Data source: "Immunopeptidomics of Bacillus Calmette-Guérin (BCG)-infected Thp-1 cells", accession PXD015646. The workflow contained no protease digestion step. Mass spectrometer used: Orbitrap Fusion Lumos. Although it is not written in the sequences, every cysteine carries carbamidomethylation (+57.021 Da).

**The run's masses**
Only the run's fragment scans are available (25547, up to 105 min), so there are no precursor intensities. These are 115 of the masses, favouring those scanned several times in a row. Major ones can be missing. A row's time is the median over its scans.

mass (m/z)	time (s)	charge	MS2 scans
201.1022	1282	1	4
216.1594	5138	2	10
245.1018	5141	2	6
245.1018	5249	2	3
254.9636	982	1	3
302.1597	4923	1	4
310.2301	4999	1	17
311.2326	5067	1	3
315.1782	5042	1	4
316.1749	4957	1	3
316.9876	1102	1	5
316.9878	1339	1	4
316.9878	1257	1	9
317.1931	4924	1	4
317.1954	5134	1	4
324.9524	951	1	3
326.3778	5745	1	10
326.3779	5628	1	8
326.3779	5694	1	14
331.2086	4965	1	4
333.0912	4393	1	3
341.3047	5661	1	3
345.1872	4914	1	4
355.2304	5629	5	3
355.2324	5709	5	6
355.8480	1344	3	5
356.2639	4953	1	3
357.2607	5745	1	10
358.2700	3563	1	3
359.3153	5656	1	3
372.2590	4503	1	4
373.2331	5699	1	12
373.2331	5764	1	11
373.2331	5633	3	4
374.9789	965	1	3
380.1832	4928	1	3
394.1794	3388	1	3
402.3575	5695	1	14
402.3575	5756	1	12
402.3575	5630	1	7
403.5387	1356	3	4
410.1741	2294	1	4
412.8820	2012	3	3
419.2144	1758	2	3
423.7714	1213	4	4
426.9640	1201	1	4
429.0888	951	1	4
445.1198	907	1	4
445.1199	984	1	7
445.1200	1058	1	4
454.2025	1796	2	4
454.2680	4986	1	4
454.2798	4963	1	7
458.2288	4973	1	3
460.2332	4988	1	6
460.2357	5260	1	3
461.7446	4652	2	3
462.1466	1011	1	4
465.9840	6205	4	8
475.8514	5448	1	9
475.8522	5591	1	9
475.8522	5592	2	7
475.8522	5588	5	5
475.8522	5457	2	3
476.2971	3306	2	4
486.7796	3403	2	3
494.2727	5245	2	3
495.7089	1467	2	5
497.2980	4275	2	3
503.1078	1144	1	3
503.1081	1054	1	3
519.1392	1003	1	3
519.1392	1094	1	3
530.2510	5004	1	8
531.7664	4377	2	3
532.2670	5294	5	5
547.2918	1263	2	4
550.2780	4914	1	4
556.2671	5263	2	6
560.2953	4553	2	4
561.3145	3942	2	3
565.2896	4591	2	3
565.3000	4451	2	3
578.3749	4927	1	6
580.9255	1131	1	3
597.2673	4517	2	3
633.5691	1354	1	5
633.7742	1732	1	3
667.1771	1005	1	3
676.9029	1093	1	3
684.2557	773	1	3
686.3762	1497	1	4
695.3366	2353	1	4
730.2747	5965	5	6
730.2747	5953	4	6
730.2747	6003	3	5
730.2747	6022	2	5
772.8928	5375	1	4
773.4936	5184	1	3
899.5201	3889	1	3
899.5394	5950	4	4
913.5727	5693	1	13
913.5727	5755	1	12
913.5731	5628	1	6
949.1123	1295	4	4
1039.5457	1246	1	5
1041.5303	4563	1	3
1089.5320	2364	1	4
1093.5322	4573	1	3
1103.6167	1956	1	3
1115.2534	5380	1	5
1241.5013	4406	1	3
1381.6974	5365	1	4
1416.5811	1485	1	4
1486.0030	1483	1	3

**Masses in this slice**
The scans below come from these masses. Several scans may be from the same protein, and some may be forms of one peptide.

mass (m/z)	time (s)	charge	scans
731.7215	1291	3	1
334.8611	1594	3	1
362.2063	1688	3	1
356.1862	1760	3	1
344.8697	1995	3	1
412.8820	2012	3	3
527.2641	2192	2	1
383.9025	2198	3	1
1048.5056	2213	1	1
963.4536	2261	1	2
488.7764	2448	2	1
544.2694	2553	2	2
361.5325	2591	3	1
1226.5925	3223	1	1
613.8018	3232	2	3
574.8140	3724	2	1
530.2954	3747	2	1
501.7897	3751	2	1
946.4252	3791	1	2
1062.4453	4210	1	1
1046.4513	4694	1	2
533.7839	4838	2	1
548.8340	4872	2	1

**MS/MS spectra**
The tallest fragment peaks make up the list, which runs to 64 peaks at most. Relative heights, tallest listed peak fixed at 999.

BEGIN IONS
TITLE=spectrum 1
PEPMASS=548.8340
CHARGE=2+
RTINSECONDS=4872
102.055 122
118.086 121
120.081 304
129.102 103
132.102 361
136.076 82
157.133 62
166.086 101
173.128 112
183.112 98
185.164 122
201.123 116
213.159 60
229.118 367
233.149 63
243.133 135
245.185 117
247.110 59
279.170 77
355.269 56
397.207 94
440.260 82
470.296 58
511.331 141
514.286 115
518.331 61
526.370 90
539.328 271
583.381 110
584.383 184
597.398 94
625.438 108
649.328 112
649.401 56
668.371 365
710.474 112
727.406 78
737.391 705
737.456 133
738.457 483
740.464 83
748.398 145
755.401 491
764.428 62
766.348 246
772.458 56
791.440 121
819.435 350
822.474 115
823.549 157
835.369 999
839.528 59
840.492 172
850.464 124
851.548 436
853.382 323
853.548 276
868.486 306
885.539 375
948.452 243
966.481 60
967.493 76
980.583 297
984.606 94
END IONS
Interpretation: KLLDIPGLEV
ID confidence: good
Source protein: Phosphopantothenoylcysteine decarboxylase (PPCDC, Q96CD2, Homo sapiens)
What each peak is:
  118.086 y1
  514.286 y5
  355.269 b3
  470.296 b4
  583.381 b5
  737.456 b7
  229.118 y2-H2O
  102.055 imm E

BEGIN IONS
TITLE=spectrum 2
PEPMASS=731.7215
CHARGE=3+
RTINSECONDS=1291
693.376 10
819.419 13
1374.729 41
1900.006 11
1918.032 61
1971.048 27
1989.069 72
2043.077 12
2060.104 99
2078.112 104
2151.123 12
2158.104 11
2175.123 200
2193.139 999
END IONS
Interpretation: RRRPENPKPQDGKETKAAD
ID confidence: tentative
Source protein: Y-box-binding protein 1 (YBX1, P67809, Homo sapiens), if the peptide is right
What each peak is:
  819.419 y8
  1374.729 b11
  1918.032 b16
  1989.069 b17
  2060.104 b18
  1900.006 b16-H2O
  1971.048 b17-H2O
  2043.077 b18-NH3
  2193.139 precursor

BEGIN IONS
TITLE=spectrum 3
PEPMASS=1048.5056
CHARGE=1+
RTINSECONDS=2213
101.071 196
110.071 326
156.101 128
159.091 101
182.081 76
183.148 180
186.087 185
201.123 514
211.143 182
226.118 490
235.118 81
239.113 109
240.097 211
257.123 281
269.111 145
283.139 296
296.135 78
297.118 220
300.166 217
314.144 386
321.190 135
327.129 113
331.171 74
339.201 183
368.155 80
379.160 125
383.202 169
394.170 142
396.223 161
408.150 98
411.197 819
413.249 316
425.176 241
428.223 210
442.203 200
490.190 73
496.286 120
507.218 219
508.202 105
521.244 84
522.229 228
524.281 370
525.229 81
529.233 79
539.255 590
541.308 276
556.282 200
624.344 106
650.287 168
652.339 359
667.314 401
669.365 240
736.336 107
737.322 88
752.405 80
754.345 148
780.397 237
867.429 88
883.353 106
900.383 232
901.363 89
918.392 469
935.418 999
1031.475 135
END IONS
Interpretation: IPQGQQQSY
ID confidence: firm
Source protein: Transcriptional regulator QRICH1 (QRICH1, Q2TAL8, Homo sapiens)
What each peak is:
  182.081 y1
  269.111 y2
  525.229 y4
  935.418 y8
  211.143 b2
  339.201 b3
  396.223 b4
  524.281 b5
  652.339 b6
  780.397 b7
  867.429 b8
  379.160 y3-H2O
  507.218 y4-H2O
  508.202 y4-NH3
  918.392 y8-NH3
  183.148 a2
  496.286 a5
  624.344 a6
  752.405 a7
  1031.475 precursor-NH3
  283.139 int. PQG
  314.144 int. QGQ
  411.197 int. PQGQ
  442.203 int. QGQQ
  539.255 int. PQGQQ
  667.314 int. PQGQQQ
  101.071 imm Q

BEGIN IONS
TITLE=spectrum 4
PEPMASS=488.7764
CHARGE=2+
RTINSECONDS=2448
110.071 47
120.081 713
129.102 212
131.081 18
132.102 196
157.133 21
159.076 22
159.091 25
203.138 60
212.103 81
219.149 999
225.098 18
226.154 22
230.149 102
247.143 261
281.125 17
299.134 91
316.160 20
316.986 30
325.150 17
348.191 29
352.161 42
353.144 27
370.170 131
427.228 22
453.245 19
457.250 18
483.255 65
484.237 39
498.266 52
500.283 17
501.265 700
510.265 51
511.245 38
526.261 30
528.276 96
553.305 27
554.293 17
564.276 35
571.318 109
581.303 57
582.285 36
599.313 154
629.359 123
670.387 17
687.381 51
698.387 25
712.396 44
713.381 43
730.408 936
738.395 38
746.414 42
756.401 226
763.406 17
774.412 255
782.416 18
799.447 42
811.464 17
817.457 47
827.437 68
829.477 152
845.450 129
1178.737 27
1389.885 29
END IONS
Interpretation: FVTKPNSAL
ID confidence: firm
Source protein: Ran GTPase-activating protein 1 (RANGAP1, P46060, Homo sapiens)
What each peak is:
  132.102 y1
  203.138 y2
  501.265 y5
  629.359 y6
  730.408 y7
  829.477 y8
  247.143 b2
  348.191 b3
  687.381 b6
  774.412 b7
  845.450 b8
  483.255 y5-H2O
  484.237 y5-NH3
  712.396 y7-H2O
  713.381 y7-NH3
  811.464 y8-H2O
  756.401 b7-H2O
  827.437 b8-H2O
  219.149 a2
  746.414 a7
  817.457 a8
  131.081 int. SA-CO
  159.076 int. SA
  212.103 int. PN
  226.154 int. KP
  230.149 int. TK
  281.125 int. PNS-H2O
  299.134 int. PNS
  370.170 int. PNSA
  427.228 int. KPNS
  120.081 imm F

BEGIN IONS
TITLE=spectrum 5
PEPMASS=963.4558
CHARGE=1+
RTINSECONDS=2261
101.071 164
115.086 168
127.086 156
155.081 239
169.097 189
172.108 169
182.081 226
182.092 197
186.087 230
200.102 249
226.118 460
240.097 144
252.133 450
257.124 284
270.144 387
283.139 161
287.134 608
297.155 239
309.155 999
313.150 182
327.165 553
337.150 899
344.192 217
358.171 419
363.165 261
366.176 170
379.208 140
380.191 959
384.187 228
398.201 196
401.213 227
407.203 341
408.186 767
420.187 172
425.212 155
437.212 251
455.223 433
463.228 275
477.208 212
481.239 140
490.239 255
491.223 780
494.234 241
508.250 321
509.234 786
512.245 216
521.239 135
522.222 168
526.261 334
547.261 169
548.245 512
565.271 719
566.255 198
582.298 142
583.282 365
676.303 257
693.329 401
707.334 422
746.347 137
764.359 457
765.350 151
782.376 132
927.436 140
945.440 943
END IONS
Interpretation: QAGPATGQAY
ID confidence: firm
Source protein: Leukocyte receptor cluster member 8 (LENG8, Q96PV6, Homo sapiens)
What each peak is:
  182.081 y1
  707.334 y7
  764.359 y8
  200.102 b2
  257.124 b3
  425.212 b5
  526.261 b6
  583.282 b7
  782.376 b9
  363.165 y3-H2O
  420.187 y4-H2O
  521.239 y5-H2O
  522.222 y5-NH3
  746.347 y8-H2O
  407.203 b5-H2O
  408.186 b5-NH3
  508.250 b6-H2O
  509.234 b6-NH3
  565.271 b7-H2O
  566.255 b7-NH3
  693.329 b8-H2O
  765.350 b9-NH3
  101.071 a1
  172.108 a2
  945.440 precursor-H2O
  226.118 int. AGP
  252.133 int. PAT-H2O
  270.144 int. PAT
  287.134 int. TGQ
  297.155 int. AGPA
  327.165 int. GPAT
  358.171 int. ATGQ
  455.223 int. PATGQ

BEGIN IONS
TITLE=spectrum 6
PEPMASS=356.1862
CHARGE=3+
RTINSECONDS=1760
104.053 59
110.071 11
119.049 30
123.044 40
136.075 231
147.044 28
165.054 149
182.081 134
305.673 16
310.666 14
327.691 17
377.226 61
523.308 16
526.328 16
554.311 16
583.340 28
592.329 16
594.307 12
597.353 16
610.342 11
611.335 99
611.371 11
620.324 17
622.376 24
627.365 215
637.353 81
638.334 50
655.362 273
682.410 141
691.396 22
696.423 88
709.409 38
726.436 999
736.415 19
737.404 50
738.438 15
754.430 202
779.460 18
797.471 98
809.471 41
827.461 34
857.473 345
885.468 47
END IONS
Interpretation: SPRRGTVMY
ID confidence: firm
Source protein: Tubulin-folding cofactor B (TBCB, Q99426, Homo sapiens)
What each peak is:
  182.081 y1
  554.311 b5
  655.362 b6
  754.430 b7
  885.468 b8
  637.353 b6-H2O
  638.334 b6-NH3
  736.415 b7-H2O
  737.404 b7-NH3
  627.365 a6
  726.436 a7
  857.473 a8
  104.053 imm M
  136.075 imm Y

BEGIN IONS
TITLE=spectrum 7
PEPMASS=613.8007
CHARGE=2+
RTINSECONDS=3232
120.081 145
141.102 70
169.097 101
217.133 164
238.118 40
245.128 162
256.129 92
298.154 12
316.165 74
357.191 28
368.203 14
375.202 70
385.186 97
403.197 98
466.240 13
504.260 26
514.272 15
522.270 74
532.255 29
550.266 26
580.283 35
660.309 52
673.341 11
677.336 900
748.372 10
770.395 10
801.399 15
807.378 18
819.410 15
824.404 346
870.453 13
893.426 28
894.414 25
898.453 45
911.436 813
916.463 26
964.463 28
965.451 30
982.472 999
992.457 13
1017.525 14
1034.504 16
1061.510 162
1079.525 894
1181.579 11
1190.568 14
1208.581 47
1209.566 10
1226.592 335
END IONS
Interpretation: FPASFPNRQY
ID confidence: firm
Source protein: Signal peptide peptidase (HM13, Q8TCT9, Homo sapiens)
What each peak is:
  466.240 y3
  580.283 y4
  677.336 y5
  824.404 y6
  911.436 y7
  982.472 y8
  1079.525 y9
  245.128 b2
  316.165 b3
  403.197 b4
  550.266 b5
  660.309 y5-NH3
  807.378 y6-NH3
  893.426 y7-H2O
  894.414 y7-NH3
  964.463 y8-H2O
  965.451 y8-NH3
  1061.510 y9-H2O
  298.154 b3-H2O
  385.186 b4-H2O
  532.255 b5-H2O
  217.133 a2
  375.202 a4
  522.270 a5
  1226.592 precursor
  141.102 int. PA-CO
  169.097 int. PA
  238.118 int. PAS-H2O
  256.129 int. PAS
  368.203 int. PNR
  120.081 imm F

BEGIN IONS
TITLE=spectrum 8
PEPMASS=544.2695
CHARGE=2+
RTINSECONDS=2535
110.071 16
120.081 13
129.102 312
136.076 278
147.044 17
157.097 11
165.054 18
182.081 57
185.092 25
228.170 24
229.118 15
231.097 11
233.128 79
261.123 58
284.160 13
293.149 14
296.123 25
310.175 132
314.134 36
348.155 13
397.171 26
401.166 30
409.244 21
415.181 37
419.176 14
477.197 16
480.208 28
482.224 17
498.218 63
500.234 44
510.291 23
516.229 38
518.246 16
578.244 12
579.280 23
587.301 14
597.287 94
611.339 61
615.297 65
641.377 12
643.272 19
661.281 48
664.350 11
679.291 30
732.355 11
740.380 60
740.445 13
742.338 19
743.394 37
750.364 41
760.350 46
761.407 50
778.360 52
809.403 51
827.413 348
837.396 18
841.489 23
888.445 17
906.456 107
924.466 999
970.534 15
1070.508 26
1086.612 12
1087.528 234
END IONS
Interpretation: YPSETTVKY
ID confidence: firm
Source protein: Laminin subunit gamma-1 (LAMC1, P11047, Homo sapiens)
What each peak is:
  182.081 y1
  310.175 y2
  409.244 y3
  510.291 y4
  611.339 y5
  740.380 y6
  827.413 y7
  924.466 y8
  261.123 b2
  348.155 b3
  477.197 b4
  578.244 b5
  679.291 b6
  778.360 b7
  906.456 b8
  293.149 y2-NH3
  809.403 y7-H2O
  661.281 b6-H2O
  760.350 b7-H2O
  888.445 b8-H2O
  233.128 a2
  750.364 a7
  1087.528 precursor
  157.097 int. PS-CO
  185.092 int. PS
  228.170 int. VK
  231.097 int. ET
  296.123 int. PSE-H2O
  314.134 int. PSE
  415.181 int. PSET
  419.176 int. SETT
  516.229 int. PSETT
  615.297 int. PSETTV
  136.076 imm Y

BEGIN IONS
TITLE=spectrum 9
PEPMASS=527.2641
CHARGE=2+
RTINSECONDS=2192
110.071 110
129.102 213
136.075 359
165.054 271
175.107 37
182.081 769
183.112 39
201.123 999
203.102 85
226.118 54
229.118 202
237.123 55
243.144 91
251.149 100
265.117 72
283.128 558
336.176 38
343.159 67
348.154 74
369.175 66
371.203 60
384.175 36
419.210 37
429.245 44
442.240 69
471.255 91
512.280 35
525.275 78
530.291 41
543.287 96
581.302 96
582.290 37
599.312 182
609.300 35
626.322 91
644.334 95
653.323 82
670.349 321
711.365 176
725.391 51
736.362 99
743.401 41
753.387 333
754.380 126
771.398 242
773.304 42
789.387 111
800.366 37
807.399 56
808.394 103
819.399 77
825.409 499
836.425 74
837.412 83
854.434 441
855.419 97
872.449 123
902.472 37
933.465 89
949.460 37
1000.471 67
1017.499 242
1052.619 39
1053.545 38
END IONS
Interpretation: DLNKQATTY
ID confidence: firm
Source protein: CLK4-associating serine/arginine rich protein (CLASRP, Q8N2M8, Homo sapiens)
What each peak is:
  182.081 y1
  283.128 y2
  384.175 y3
  711.365 y6
  825.409 y7
  229.118 b2
  343.159 b3
  471.255 b4
  599.312 b5
  670.349 b6
  771.398 b7
  872.449 b8
  265.117 y2-H2O
  807.399 y7-H2O
  581.302 b5-H2O
  582.290 b5-NH3
  653.323 b6-NH3
  753.387 b7-H2O
  854.434 b8-H2O
  855.419 b8-NH3
  201.123 a2
  743.401 a7
  175.107 int. TT-CO
  203.102 int. TT
  243.144 int. NK
  371.203 int. NKQ
  429.245 int. KQAT
  442.240 int. NKQA
  136.075 imm Y

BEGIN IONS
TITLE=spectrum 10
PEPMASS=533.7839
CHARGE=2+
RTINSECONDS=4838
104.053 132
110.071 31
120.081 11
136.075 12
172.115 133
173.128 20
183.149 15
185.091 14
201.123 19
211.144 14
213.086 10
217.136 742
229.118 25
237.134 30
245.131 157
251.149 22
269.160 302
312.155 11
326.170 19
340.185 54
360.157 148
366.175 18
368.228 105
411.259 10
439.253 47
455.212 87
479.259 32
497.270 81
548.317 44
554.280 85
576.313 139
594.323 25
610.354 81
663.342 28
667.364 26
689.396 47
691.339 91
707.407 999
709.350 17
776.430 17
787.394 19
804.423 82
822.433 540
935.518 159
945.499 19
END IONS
Interpretation: MLDPLEVHL
ID confidence: firm
Source protein: Pre-mRNA-processing-splicing factor 8 (PRPF8, Q6P2Q9, Homo sapiens)
What each peak is:
  269.160 y2
  368.228 y3
  497.270 y4
  610.354 y5
  707.407 y6
  822.433 y7
  935.518 y8
  245.131 b2
  360.157 b3
  251.149 y2-H2O
  479.259 y4-H2O
  689.396 y6-H2O
  804.423 y7-H2O
  217.136 a2
  183.149 int. PL-CO
  185.091 int. DP-CO
  201.123 int. LD-CO
  211.144 int. PL
  213.086 int. DP
  229.118 int. LD
  237.134 int. VH
  326.170 int. LDP
  340.185 int. PLE
  366.175 int. EVH
  439.253 int. LDPL
  455.212 int. DPLE
  576.313 int. PLEVH
  104.053 imm M
  110.071 imm H

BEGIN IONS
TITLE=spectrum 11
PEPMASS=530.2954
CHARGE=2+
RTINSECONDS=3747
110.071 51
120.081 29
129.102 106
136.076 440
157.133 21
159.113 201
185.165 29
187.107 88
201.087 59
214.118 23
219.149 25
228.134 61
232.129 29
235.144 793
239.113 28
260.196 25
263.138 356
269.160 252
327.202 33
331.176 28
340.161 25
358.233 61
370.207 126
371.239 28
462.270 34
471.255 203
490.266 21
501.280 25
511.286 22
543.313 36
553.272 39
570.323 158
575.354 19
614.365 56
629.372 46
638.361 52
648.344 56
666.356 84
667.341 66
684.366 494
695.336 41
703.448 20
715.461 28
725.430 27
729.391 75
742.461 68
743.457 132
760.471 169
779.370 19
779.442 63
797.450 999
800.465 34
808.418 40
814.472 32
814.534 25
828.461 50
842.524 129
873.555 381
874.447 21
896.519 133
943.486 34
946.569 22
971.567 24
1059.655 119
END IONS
Interpretation: YVINVTTHL
ID confidence: firm
Source protein: Dual specificity protein phosphatase 10 (DUSP10, Q9Y6W6, Homo sapiens)
What each peak is:
  269.160 y2
  370.207 y3
  471.255 y4
  570.323 y5
  684.366 y6
  797.450 y7
  896.519 y8
  263.138 b2
  490.266 b4
  666.356 y6-H2O
  667.341 y6-NH3
  779.442 y7-H2O
  235.144 a2
  462.270 a4
  214.118 int. NV
  228.134 int. IN
  239.113 int. TH
  327.202 int. VIN
  340.161 int. TTH
  110.071 imm H
  136.076 imm Y

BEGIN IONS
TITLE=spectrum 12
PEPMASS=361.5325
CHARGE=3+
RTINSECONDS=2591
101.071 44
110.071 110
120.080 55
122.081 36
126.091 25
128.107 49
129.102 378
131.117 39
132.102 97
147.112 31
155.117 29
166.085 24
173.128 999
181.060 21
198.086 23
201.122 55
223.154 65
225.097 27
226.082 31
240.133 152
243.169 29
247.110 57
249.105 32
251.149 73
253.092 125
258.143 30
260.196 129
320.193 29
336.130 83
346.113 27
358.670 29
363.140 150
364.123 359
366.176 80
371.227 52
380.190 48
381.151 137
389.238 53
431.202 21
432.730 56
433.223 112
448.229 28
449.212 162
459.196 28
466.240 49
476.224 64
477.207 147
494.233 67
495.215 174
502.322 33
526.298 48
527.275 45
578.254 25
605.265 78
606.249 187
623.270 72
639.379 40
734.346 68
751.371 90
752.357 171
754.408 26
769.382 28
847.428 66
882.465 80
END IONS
Interpretation: SLQDHIEKI
ID confidence: firm
Source protein: Utrophin (UTRN, P46939, Homo sapiens)
What each peak is:
  132.102 y1
  260.196 y2
  389.238 y3
  502.322 y4
  639.379 y5
  320.193 y5²⁺
  754.408 y6
  882.465 y7
  201.122 b2
  243.169 y2-NH3
  371.227 y3-H2O
  432.730 y7-H2O²⁺
  433.223 y7-NH3²⁺
  173.128 a2
  366.176 int. DHI
  380.190 int. HIE
  381.151 int. QDH
  494.233 int. LQDH
  495.215 int. DHIE
  101.071 imm Q
  110.071 imm H

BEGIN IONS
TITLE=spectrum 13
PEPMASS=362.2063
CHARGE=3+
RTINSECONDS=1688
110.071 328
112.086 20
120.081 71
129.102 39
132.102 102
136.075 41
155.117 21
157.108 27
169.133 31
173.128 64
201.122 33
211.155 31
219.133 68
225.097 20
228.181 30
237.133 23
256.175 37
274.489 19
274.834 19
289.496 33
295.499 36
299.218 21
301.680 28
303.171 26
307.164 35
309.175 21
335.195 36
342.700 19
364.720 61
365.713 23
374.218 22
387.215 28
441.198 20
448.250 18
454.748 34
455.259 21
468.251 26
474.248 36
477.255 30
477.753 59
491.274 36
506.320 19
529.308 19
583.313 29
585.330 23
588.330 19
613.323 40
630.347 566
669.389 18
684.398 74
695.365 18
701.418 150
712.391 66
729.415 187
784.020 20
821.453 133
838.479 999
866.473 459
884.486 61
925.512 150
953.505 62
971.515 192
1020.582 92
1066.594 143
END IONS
Interpretation: RVMSRVHSL
ID confidence: firm
Source protein: SUN domain-containing protein 2 (SUN2, Q9UH99, Homo sapiens)
What each peak is:
  132.102 y1
  219.133 y2
  455.259 y4
  256.175 b2
  387.215 b3
  474.248 b4
  630.347 b5
  729.415 b6
  866.473 b7
  953.505 b8
  477.255 b8²⁺
  201.122 y2-H2O
  120.081 b2-NH3²⁺
  613.323 b5-NH3
  307.164 b5-NH3²⁺
  712.391 b6-NH3
  468.251 b8-H2O²⁺
  228.181 a2
  701.418 a6
  838.479 a7
  925.512 a8
  225.097 int. HS
  237.133 int. VH
  110.071 imm H
  112.086 imm R-NH3

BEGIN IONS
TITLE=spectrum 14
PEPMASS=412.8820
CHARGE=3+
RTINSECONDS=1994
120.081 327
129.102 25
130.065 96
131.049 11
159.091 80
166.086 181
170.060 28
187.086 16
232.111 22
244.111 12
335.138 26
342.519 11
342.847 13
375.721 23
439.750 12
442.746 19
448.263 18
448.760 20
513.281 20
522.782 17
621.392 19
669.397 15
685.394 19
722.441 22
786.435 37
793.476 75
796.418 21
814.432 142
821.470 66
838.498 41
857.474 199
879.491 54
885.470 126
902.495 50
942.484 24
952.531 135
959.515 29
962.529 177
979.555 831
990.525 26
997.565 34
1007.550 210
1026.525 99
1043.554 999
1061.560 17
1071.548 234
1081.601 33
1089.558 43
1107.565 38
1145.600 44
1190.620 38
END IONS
Interpretation: M(+15.99)PRRKEAWF
ID confidence: good
Source protein: Beta-1-syntrophin (SNTB1, Q13884, Homo sapiens)
What each peak is:
  166.086 y1
  685.394 b5
  814.432 b6
  885.470 b7
  1071.548 b8
  621.392 b5-CH4SO
  796.418 b6-H2O
  821.470 b7-CH4SO
  1007.550 b8-CH4SO
  786.435 a6
  857.474 a7
  1043.554 a8
  120.081 imm F
  159.091 imm W

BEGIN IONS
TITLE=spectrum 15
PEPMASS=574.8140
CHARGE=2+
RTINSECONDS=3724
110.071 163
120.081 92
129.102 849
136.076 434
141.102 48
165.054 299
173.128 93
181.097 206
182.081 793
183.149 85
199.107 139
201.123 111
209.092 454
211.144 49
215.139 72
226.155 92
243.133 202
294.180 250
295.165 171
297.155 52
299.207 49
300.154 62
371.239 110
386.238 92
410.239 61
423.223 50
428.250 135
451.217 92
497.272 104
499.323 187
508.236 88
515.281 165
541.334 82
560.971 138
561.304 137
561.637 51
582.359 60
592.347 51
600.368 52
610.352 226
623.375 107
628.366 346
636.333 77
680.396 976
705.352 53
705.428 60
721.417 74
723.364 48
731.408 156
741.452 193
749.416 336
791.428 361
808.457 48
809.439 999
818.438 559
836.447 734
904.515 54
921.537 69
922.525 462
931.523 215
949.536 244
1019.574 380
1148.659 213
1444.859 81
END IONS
Interpretation: EPIEGKLSLY
ID confidence: firm
Source protein: Intraflagellar transport protein 81 homolog (IFT81, Q8WYA0, Homo sapiens)
What each peak is:
  182.081 y1
  295.165 y2
  623.375 y5
  680.396 y6
  809.439 y7
  922.525 y8
  1019.574 y9
  791.428 y7-H2O
  904.515 y8-H2O
  209.092 b2-H2O
  451.217 b4-H2O
  508.236 b5-H2O
  636.333 b6-H2O
  749.416 b7-H2O
  836.447 b8-H2O
  949.536 b9-H2O
  199.107 a2
  173.128 int. LS-CO
  183.149 int. PI-CO
  201.123 int. LS
  211.144 int. PI
  215.139 int. IE-CO
  243.133 int. IE
  299.207 int. GKL
  300.154 int. IEG
  386.238 int. GKLS
  428.250 int. IEGK
  136.076 imm Y

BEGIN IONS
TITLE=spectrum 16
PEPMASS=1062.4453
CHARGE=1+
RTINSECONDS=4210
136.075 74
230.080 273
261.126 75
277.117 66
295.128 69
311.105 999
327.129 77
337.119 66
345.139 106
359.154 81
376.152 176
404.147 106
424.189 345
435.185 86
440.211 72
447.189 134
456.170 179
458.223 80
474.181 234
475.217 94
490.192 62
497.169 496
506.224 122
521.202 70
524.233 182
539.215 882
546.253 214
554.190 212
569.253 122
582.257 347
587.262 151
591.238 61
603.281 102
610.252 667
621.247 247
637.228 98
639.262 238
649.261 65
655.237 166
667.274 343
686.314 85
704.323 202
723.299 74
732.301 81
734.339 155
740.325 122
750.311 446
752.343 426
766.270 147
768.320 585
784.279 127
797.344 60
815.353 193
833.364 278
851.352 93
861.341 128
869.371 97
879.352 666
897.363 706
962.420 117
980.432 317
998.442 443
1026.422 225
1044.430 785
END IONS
Interpretation: YM(+15.99)IDAGTEF
ID confidence: firm
Source protein: Endophilin-B1 (SH3GLB1, Q9Y371, Homo sapiens)
What each peak is:
  295.128 y2
  524.233 y5
  639.262 y6
  752.343 y7
  311.105 b2
  424.189 b3
  539.215 b4
  610.252 b5
  667.274 b6
  768.320 b7
  897.363 b8
  277.117 y2-H2O
  435.185 y4-H2O
  506.224 y5-H2O
  621.247 y6-H2O
  734.339 y7-H2O
  475.217 b4-CH4SO
  521.202 b4-H2O
  546.253 b5-CH4SO
  649.261 b6-H2O
  704.323 b7-CH4SO
  750.311 b7-H2O
  833.364 b8-CH4SO
  879.352 b8-H2O
  582.257 a5
  740.325 a7
  869.371 a8
  998.442 precursor-CH4SO
  1044.430 precursor-H2O
  261.126 int. M(+15.99)I
  345.139 int. DAGT
  359.154 int. AGTE
  376.152 int. M(+15.99)ID
  447.189 int. M(+15.99)IDA
  136.075 imm Y

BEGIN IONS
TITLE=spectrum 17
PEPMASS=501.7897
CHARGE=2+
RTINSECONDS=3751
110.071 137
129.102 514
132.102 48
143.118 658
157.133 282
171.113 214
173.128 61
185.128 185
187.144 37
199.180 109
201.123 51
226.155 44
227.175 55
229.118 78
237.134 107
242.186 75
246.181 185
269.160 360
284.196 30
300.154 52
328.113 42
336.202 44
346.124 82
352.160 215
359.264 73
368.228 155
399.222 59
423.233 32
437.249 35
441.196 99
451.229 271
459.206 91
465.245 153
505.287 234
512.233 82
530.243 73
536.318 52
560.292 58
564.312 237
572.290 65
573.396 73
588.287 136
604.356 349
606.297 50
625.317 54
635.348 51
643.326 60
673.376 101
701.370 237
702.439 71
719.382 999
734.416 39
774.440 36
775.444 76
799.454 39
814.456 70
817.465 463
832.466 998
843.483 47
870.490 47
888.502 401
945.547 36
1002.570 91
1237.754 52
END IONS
Interpretation: GLIDVHVHL
ID confidence: firm
Source protein: Multifunctional protein CAD (CAD, P27708, Homo sapiens)
What each peak is:
  132.102 y1
  269.160 y2
  368.228 y3
  505.287 y4
  604.356 y5
  719.382 y6
  832.466 y7
  945.547 y8
  171.113 b2
  284.196 b3
  399.222 b4
  635.348 b6
  734.416 b7
  701.370 y6-H2O
  814.456 y7-H2O
  143.118 a2
  1002.570 precursor
  199.180 int. LI-CO
  201.123 int. ID-CO
  227.175 int. LI
  229.118 int. ID
  237.134 int. VH
  336.202 int. VHV
  352.160 int. DVH
  451.229 int. DVHV
  465.245 int. IDVH
  110.071 imm H

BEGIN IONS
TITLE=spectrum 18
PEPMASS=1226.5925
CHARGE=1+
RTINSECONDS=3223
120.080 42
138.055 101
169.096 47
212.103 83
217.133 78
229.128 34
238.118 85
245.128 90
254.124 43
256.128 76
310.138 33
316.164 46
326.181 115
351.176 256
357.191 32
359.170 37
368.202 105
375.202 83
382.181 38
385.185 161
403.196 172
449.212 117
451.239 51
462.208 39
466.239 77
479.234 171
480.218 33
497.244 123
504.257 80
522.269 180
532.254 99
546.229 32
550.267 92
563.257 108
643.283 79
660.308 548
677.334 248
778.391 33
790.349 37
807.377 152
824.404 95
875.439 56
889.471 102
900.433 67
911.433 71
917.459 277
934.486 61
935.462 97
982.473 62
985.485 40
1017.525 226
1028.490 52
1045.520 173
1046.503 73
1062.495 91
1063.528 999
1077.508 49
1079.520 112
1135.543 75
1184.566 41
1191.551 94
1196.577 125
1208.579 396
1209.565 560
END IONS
The same neutral mass as scan 7, at another charge and at about the same time. Recurring here: scan 7's b4, b5, y3, y5, y6, y7, y8 and y9.
Interpretation: FPASFPNRQY
ID confidence: firm
Source protein: Signal peptide peptidase (HM13, Q8TCT9, Homo sapiens)
What each peak is:
  310.138 y2
  466.239 y3
  677.334 y5
  824.404 y6
  911.433 y7
  982.473 y8
  1079.520 y9
  245.128 b2
  316.164 b3
  403.196 b4
  550.267 b5
  917.459 b8
  1045.520 b9
  660.308 y5-NH3
  807.377 y6-NH3
  1062.495 y9-NH3
  532.254 b5-H2O
  900.433 b8-NH3
  1028.490 b9-NH3
  217.133 a2
  375.202 a4
  522.269 a5
  1017.525 a9
  1208.579 precursor-H2O
  1209.565 precursor-NH3
  169.096 int. PA
  212.103 int. PN
  238.118 int. PAS-H2O
  256.128 int. PAS
  359.170 int. FPN
  368.202 int. PNR
  120.080 imm F

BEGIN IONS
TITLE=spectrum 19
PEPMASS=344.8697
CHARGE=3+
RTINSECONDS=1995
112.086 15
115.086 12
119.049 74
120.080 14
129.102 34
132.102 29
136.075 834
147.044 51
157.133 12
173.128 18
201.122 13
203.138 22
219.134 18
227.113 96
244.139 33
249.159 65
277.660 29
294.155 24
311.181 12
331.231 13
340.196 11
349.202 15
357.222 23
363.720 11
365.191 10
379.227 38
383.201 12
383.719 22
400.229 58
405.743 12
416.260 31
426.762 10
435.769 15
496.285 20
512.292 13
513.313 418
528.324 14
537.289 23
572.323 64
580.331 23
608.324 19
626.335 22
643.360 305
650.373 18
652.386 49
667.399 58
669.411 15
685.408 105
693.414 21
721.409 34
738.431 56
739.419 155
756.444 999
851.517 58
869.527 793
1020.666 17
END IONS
Interpretation: YLSRPGRAL
ID confidence: firm
Source protein: Plexin-A1 (PLXNA1, Q9UIW2, Homo sapiens)
What each peak is:
  132.102 y1
  203.138 y2
  416.260 y4
  513.313 y5
  669.411 y6
  756.444 y7
  869.527 y8
  496.285 y5-NH3
  652.386 y6-NH3
  738.431 y7-H2O
  739.419 y7-NH3
  851.517 y8-H2O
  249.159 a2
  173.128 int. LS-CO
  201.122 int. LS
  244.139 int. SR
  311.181 int. RPG
  357.222 int. LSR
  112.086 imm R-NH3
  136.075 imm Y

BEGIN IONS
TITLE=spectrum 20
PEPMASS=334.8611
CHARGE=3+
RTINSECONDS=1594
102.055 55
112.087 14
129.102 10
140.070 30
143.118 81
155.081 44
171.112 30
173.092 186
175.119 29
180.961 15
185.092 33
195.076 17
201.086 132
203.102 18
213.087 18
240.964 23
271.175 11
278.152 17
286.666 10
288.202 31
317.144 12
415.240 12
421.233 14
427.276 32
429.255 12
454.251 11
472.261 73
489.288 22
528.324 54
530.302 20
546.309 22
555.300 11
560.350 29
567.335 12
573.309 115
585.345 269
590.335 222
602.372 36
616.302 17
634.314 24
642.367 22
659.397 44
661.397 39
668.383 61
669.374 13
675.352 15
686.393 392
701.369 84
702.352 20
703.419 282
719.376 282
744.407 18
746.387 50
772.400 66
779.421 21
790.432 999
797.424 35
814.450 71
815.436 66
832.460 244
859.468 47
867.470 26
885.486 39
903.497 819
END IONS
Interpretation: VAETGTRRL
ID confidence: firm
Source protein: Scaffold attachment factor B2 (SAFB2, Q14151, Homo sapiens)
What each peak is:
  288.202 y2
  602.372 y5
  703.419 y6
  832.460 y7
  903.497 y8
  171.112 b2
  271.175 y2-NH3
  427.276 y3-NH3
  528.324 y4-NH3
  585.345 y5-NH3
  686.393 y6-NH3
  814.450 y7-H2O
  815.436 y7-NH3
  885.486 y8-H2O
  143.118 a2
  173.092 int. AE-CO
  201.086 int. AE
  102.055 imm E
  112.087 imm R-NH3

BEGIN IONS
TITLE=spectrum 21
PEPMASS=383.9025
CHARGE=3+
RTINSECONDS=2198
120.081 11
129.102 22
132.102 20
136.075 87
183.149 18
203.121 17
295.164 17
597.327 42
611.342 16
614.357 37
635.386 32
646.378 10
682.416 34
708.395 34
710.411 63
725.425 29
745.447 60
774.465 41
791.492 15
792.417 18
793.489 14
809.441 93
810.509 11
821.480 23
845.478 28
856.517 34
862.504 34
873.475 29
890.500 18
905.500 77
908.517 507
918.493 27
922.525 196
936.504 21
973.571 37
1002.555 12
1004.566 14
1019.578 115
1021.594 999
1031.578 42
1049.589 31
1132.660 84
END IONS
Interpretation: KVMRARLYL
ID confidence: firm
Source protein: Mitogen-activated protein kinase kinase kinase 1 (MAP3K1, Q13233, Homo sapiens)
What each peak is:
  132.102 y1
  295.164 y2
  635.386 y5
  791.492 y6
  922.525 y7
  1021.594 y8
  774.465 y6-NH3
  905.500 y7-NH3
  1004.566 y8-NH3
  725.425 b6-NH3
  136.075 imm Y

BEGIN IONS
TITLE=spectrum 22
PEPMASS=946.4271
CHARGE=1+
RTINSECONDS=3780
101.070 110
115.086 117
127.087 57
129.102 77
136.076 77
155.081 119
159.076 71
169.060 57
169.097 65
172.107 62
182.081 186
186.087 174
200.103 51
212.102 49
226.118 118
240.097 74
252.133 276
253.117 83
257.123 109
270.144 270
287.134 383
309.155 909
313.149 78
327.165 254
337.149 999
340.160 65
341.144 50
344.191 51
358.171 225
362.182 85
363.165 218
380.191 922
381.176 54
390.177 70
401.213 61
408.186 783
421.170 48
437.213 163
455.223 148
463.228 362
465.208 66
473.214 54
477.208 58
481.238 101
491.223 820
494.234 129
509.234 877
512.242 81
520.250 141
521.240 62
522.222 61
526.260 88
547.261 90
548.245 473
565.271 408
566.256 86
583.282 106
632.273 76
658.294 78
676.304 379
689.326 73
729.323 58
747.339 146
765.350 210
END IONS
Relative to scan 5, this peptide measures about 17.03 Da lighter. Recurring here: scan 5's y1. Shifted by that mass: that scan's b3 to 240.097, b5 to 408.186, b6 to 509.234, b7 to 566.256, b9 to 765.350.
Interpretation: (-17.03)-QAGPATGQAY
ID confidence: firm
Source protein: Leukocyte receptor cluster member 8 (LENG8, Q96PV6, Homo sapiens)
What each peak is:
  182.081 y1
  253.117 y2
  381.176 y3
  240.097 b3
  337.149 b4
  408.186 b5
  509.234 b6
  566.256 b7
  765.350 b9
  363.165 y3-H2O
  522.222 y5-NH3
  689.326 y7-H2O
  390.177 b5-H2O
  491.223 b6-H2O
  548.245 b7-H2O
  676.304 b8-H2O
  747.339 b9-H2O
  155.081 a2
  212.102 a3
  309.155 a4
  380.191 a5
  481.238 a6
  159.076 int. TG
  169.097 int. PA
  172.107 int. QA-CO
  186.087 int. GQ
  200.103 int. QA
  226.118 int. AGP
  252.133 int. PAT-H2O
  257.123 int. GQA
  270.144 int. PAT
  287.134 int. TGQ
  327.165 int. GPAT
  358.171 int. ATGQ
  455.223 int. PATGQ
  526.260 int. PATGQA
  101.070 imm Q
  136.076 imm Y

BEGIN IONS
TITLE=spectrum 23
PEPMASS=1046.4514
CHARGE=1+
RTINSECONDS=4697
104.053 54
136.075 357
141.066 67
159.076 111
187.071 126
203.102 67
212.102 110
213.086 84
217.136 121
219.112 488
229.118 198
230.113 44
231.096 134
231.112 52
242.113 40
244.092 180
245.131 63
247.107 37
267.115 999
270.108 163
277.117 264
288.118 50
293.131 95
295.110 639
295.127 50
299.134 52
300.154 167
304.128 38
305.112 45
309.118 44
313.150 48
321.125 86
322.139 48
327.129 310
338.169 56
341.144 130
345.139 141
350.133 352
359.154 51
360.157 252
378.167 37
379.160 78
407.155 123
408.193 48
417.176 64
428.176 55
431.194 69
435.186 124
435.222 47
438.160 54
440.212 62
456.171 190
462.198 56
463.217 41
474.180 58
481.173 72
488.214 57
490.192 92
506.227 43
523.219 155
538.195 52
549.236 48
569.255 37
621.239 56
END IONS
Against scan 16, this peptide measures about 15.99 Da lighter. Recurring here: scan 16's y2. Shifted by that mass: that scan's b2 to 295.110, b3 to 408.193, b4 to 523.219.
Interpretation: YMIDAGTEF
ID confidence: firm
Source protein: Endophilin-B1 (SH3GLB1, Q9Y371, Homo sapiens)
What each peak is:
  295.127 y2
  295.110 b2
  408.193 b3
  523.219 b4
  277.117 y2-H2O
  378.167 y3-H2O
  435.186 y4-H2O
  506.227 y5-H2O
  267.115 a2
  212.102 int. AGT-H2O
  230.113 int. AGT
  244.092 int. DAG
  270.108 int. GTE-H2O
  288.118 int. GTE
  300.154 int. IDA
  345.139 int. DAGT
  359.154 int. AGTE
  360.157 int. MID
  431.194 int. MIDA
  104.053 imm M
  136.075 imm Y

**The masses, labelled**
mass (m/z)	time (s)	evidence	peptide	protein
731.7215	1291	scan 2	RRRPENPKPQDGKETKAAD (uncertain)	YBX1, if the peptide is right
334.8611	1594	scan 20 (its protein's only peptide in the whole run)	VAETGTRRL	SAFB2 (rests on one peptide)
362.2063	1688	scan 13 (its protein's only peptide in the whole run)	RVMSRVHSL	SUN2 (rests on one peptide)
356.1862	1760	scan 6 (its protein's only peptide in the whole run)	SPRRGTVMY	TBCB (rests on one peptide)
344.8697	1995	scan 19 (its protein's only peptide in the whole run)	YLSRPGRAL	PLXNA1 (rests on one peptide)
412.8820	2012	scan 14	M(+15.99)PRRKEAWF	SNTB1
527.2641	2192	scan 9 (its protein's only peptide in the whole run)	DLNKQATTY	CLASRP (rests on one peptide)
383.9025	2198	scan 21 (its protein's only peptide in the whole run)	KVMRARLYL	MAP3K1 (rests on one peptide)
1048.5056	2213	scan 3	IPQGQQQSY	QRICH1
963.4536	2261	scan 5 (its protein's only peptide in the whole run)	QAGPATGQAY	LENG8 (rests on one peptide)
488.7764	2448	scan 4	FVTKPNSAL	RANGAP1
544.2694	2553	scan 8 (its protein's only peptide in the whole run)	YPSETTVKY	LAMC1 (rests on one peptide)
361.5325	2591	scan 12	SLQDHIEKI	UTRN
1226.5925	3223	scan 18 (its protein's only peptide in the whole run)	FPASFPNRQY	HM13 (rests on one peptide)
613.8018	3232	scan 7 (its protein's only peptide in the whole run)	FPASFPNRQY	HM13 (rests on one peptide)
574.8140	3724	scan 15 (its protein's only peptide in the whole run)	EPIEGKLSLY	IFT81 (rests on one peptide)
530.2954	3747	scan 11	YVINVTTHL	DUSP10
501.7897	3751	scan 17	GLIDVHVHL	CAD
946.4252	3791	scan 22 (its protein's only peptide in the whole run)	(-17.03)-QAGPATGQAY	LENG8 (rests on one peptide)
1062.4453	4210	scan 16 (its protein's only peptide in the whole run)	YM(+15.99)IDAGTEF	SH3GLB1 (rests on one peptide)
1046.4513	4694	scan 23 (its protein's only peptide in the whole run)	YMIDAGTEF	SH3GLB1 (rests on one peptide)
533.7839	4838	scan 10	MLDPLEVHL	PRPF8
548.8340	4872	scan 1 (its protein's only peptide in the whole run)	KLLDIPGLEV	PPCDC (rests on one peptide)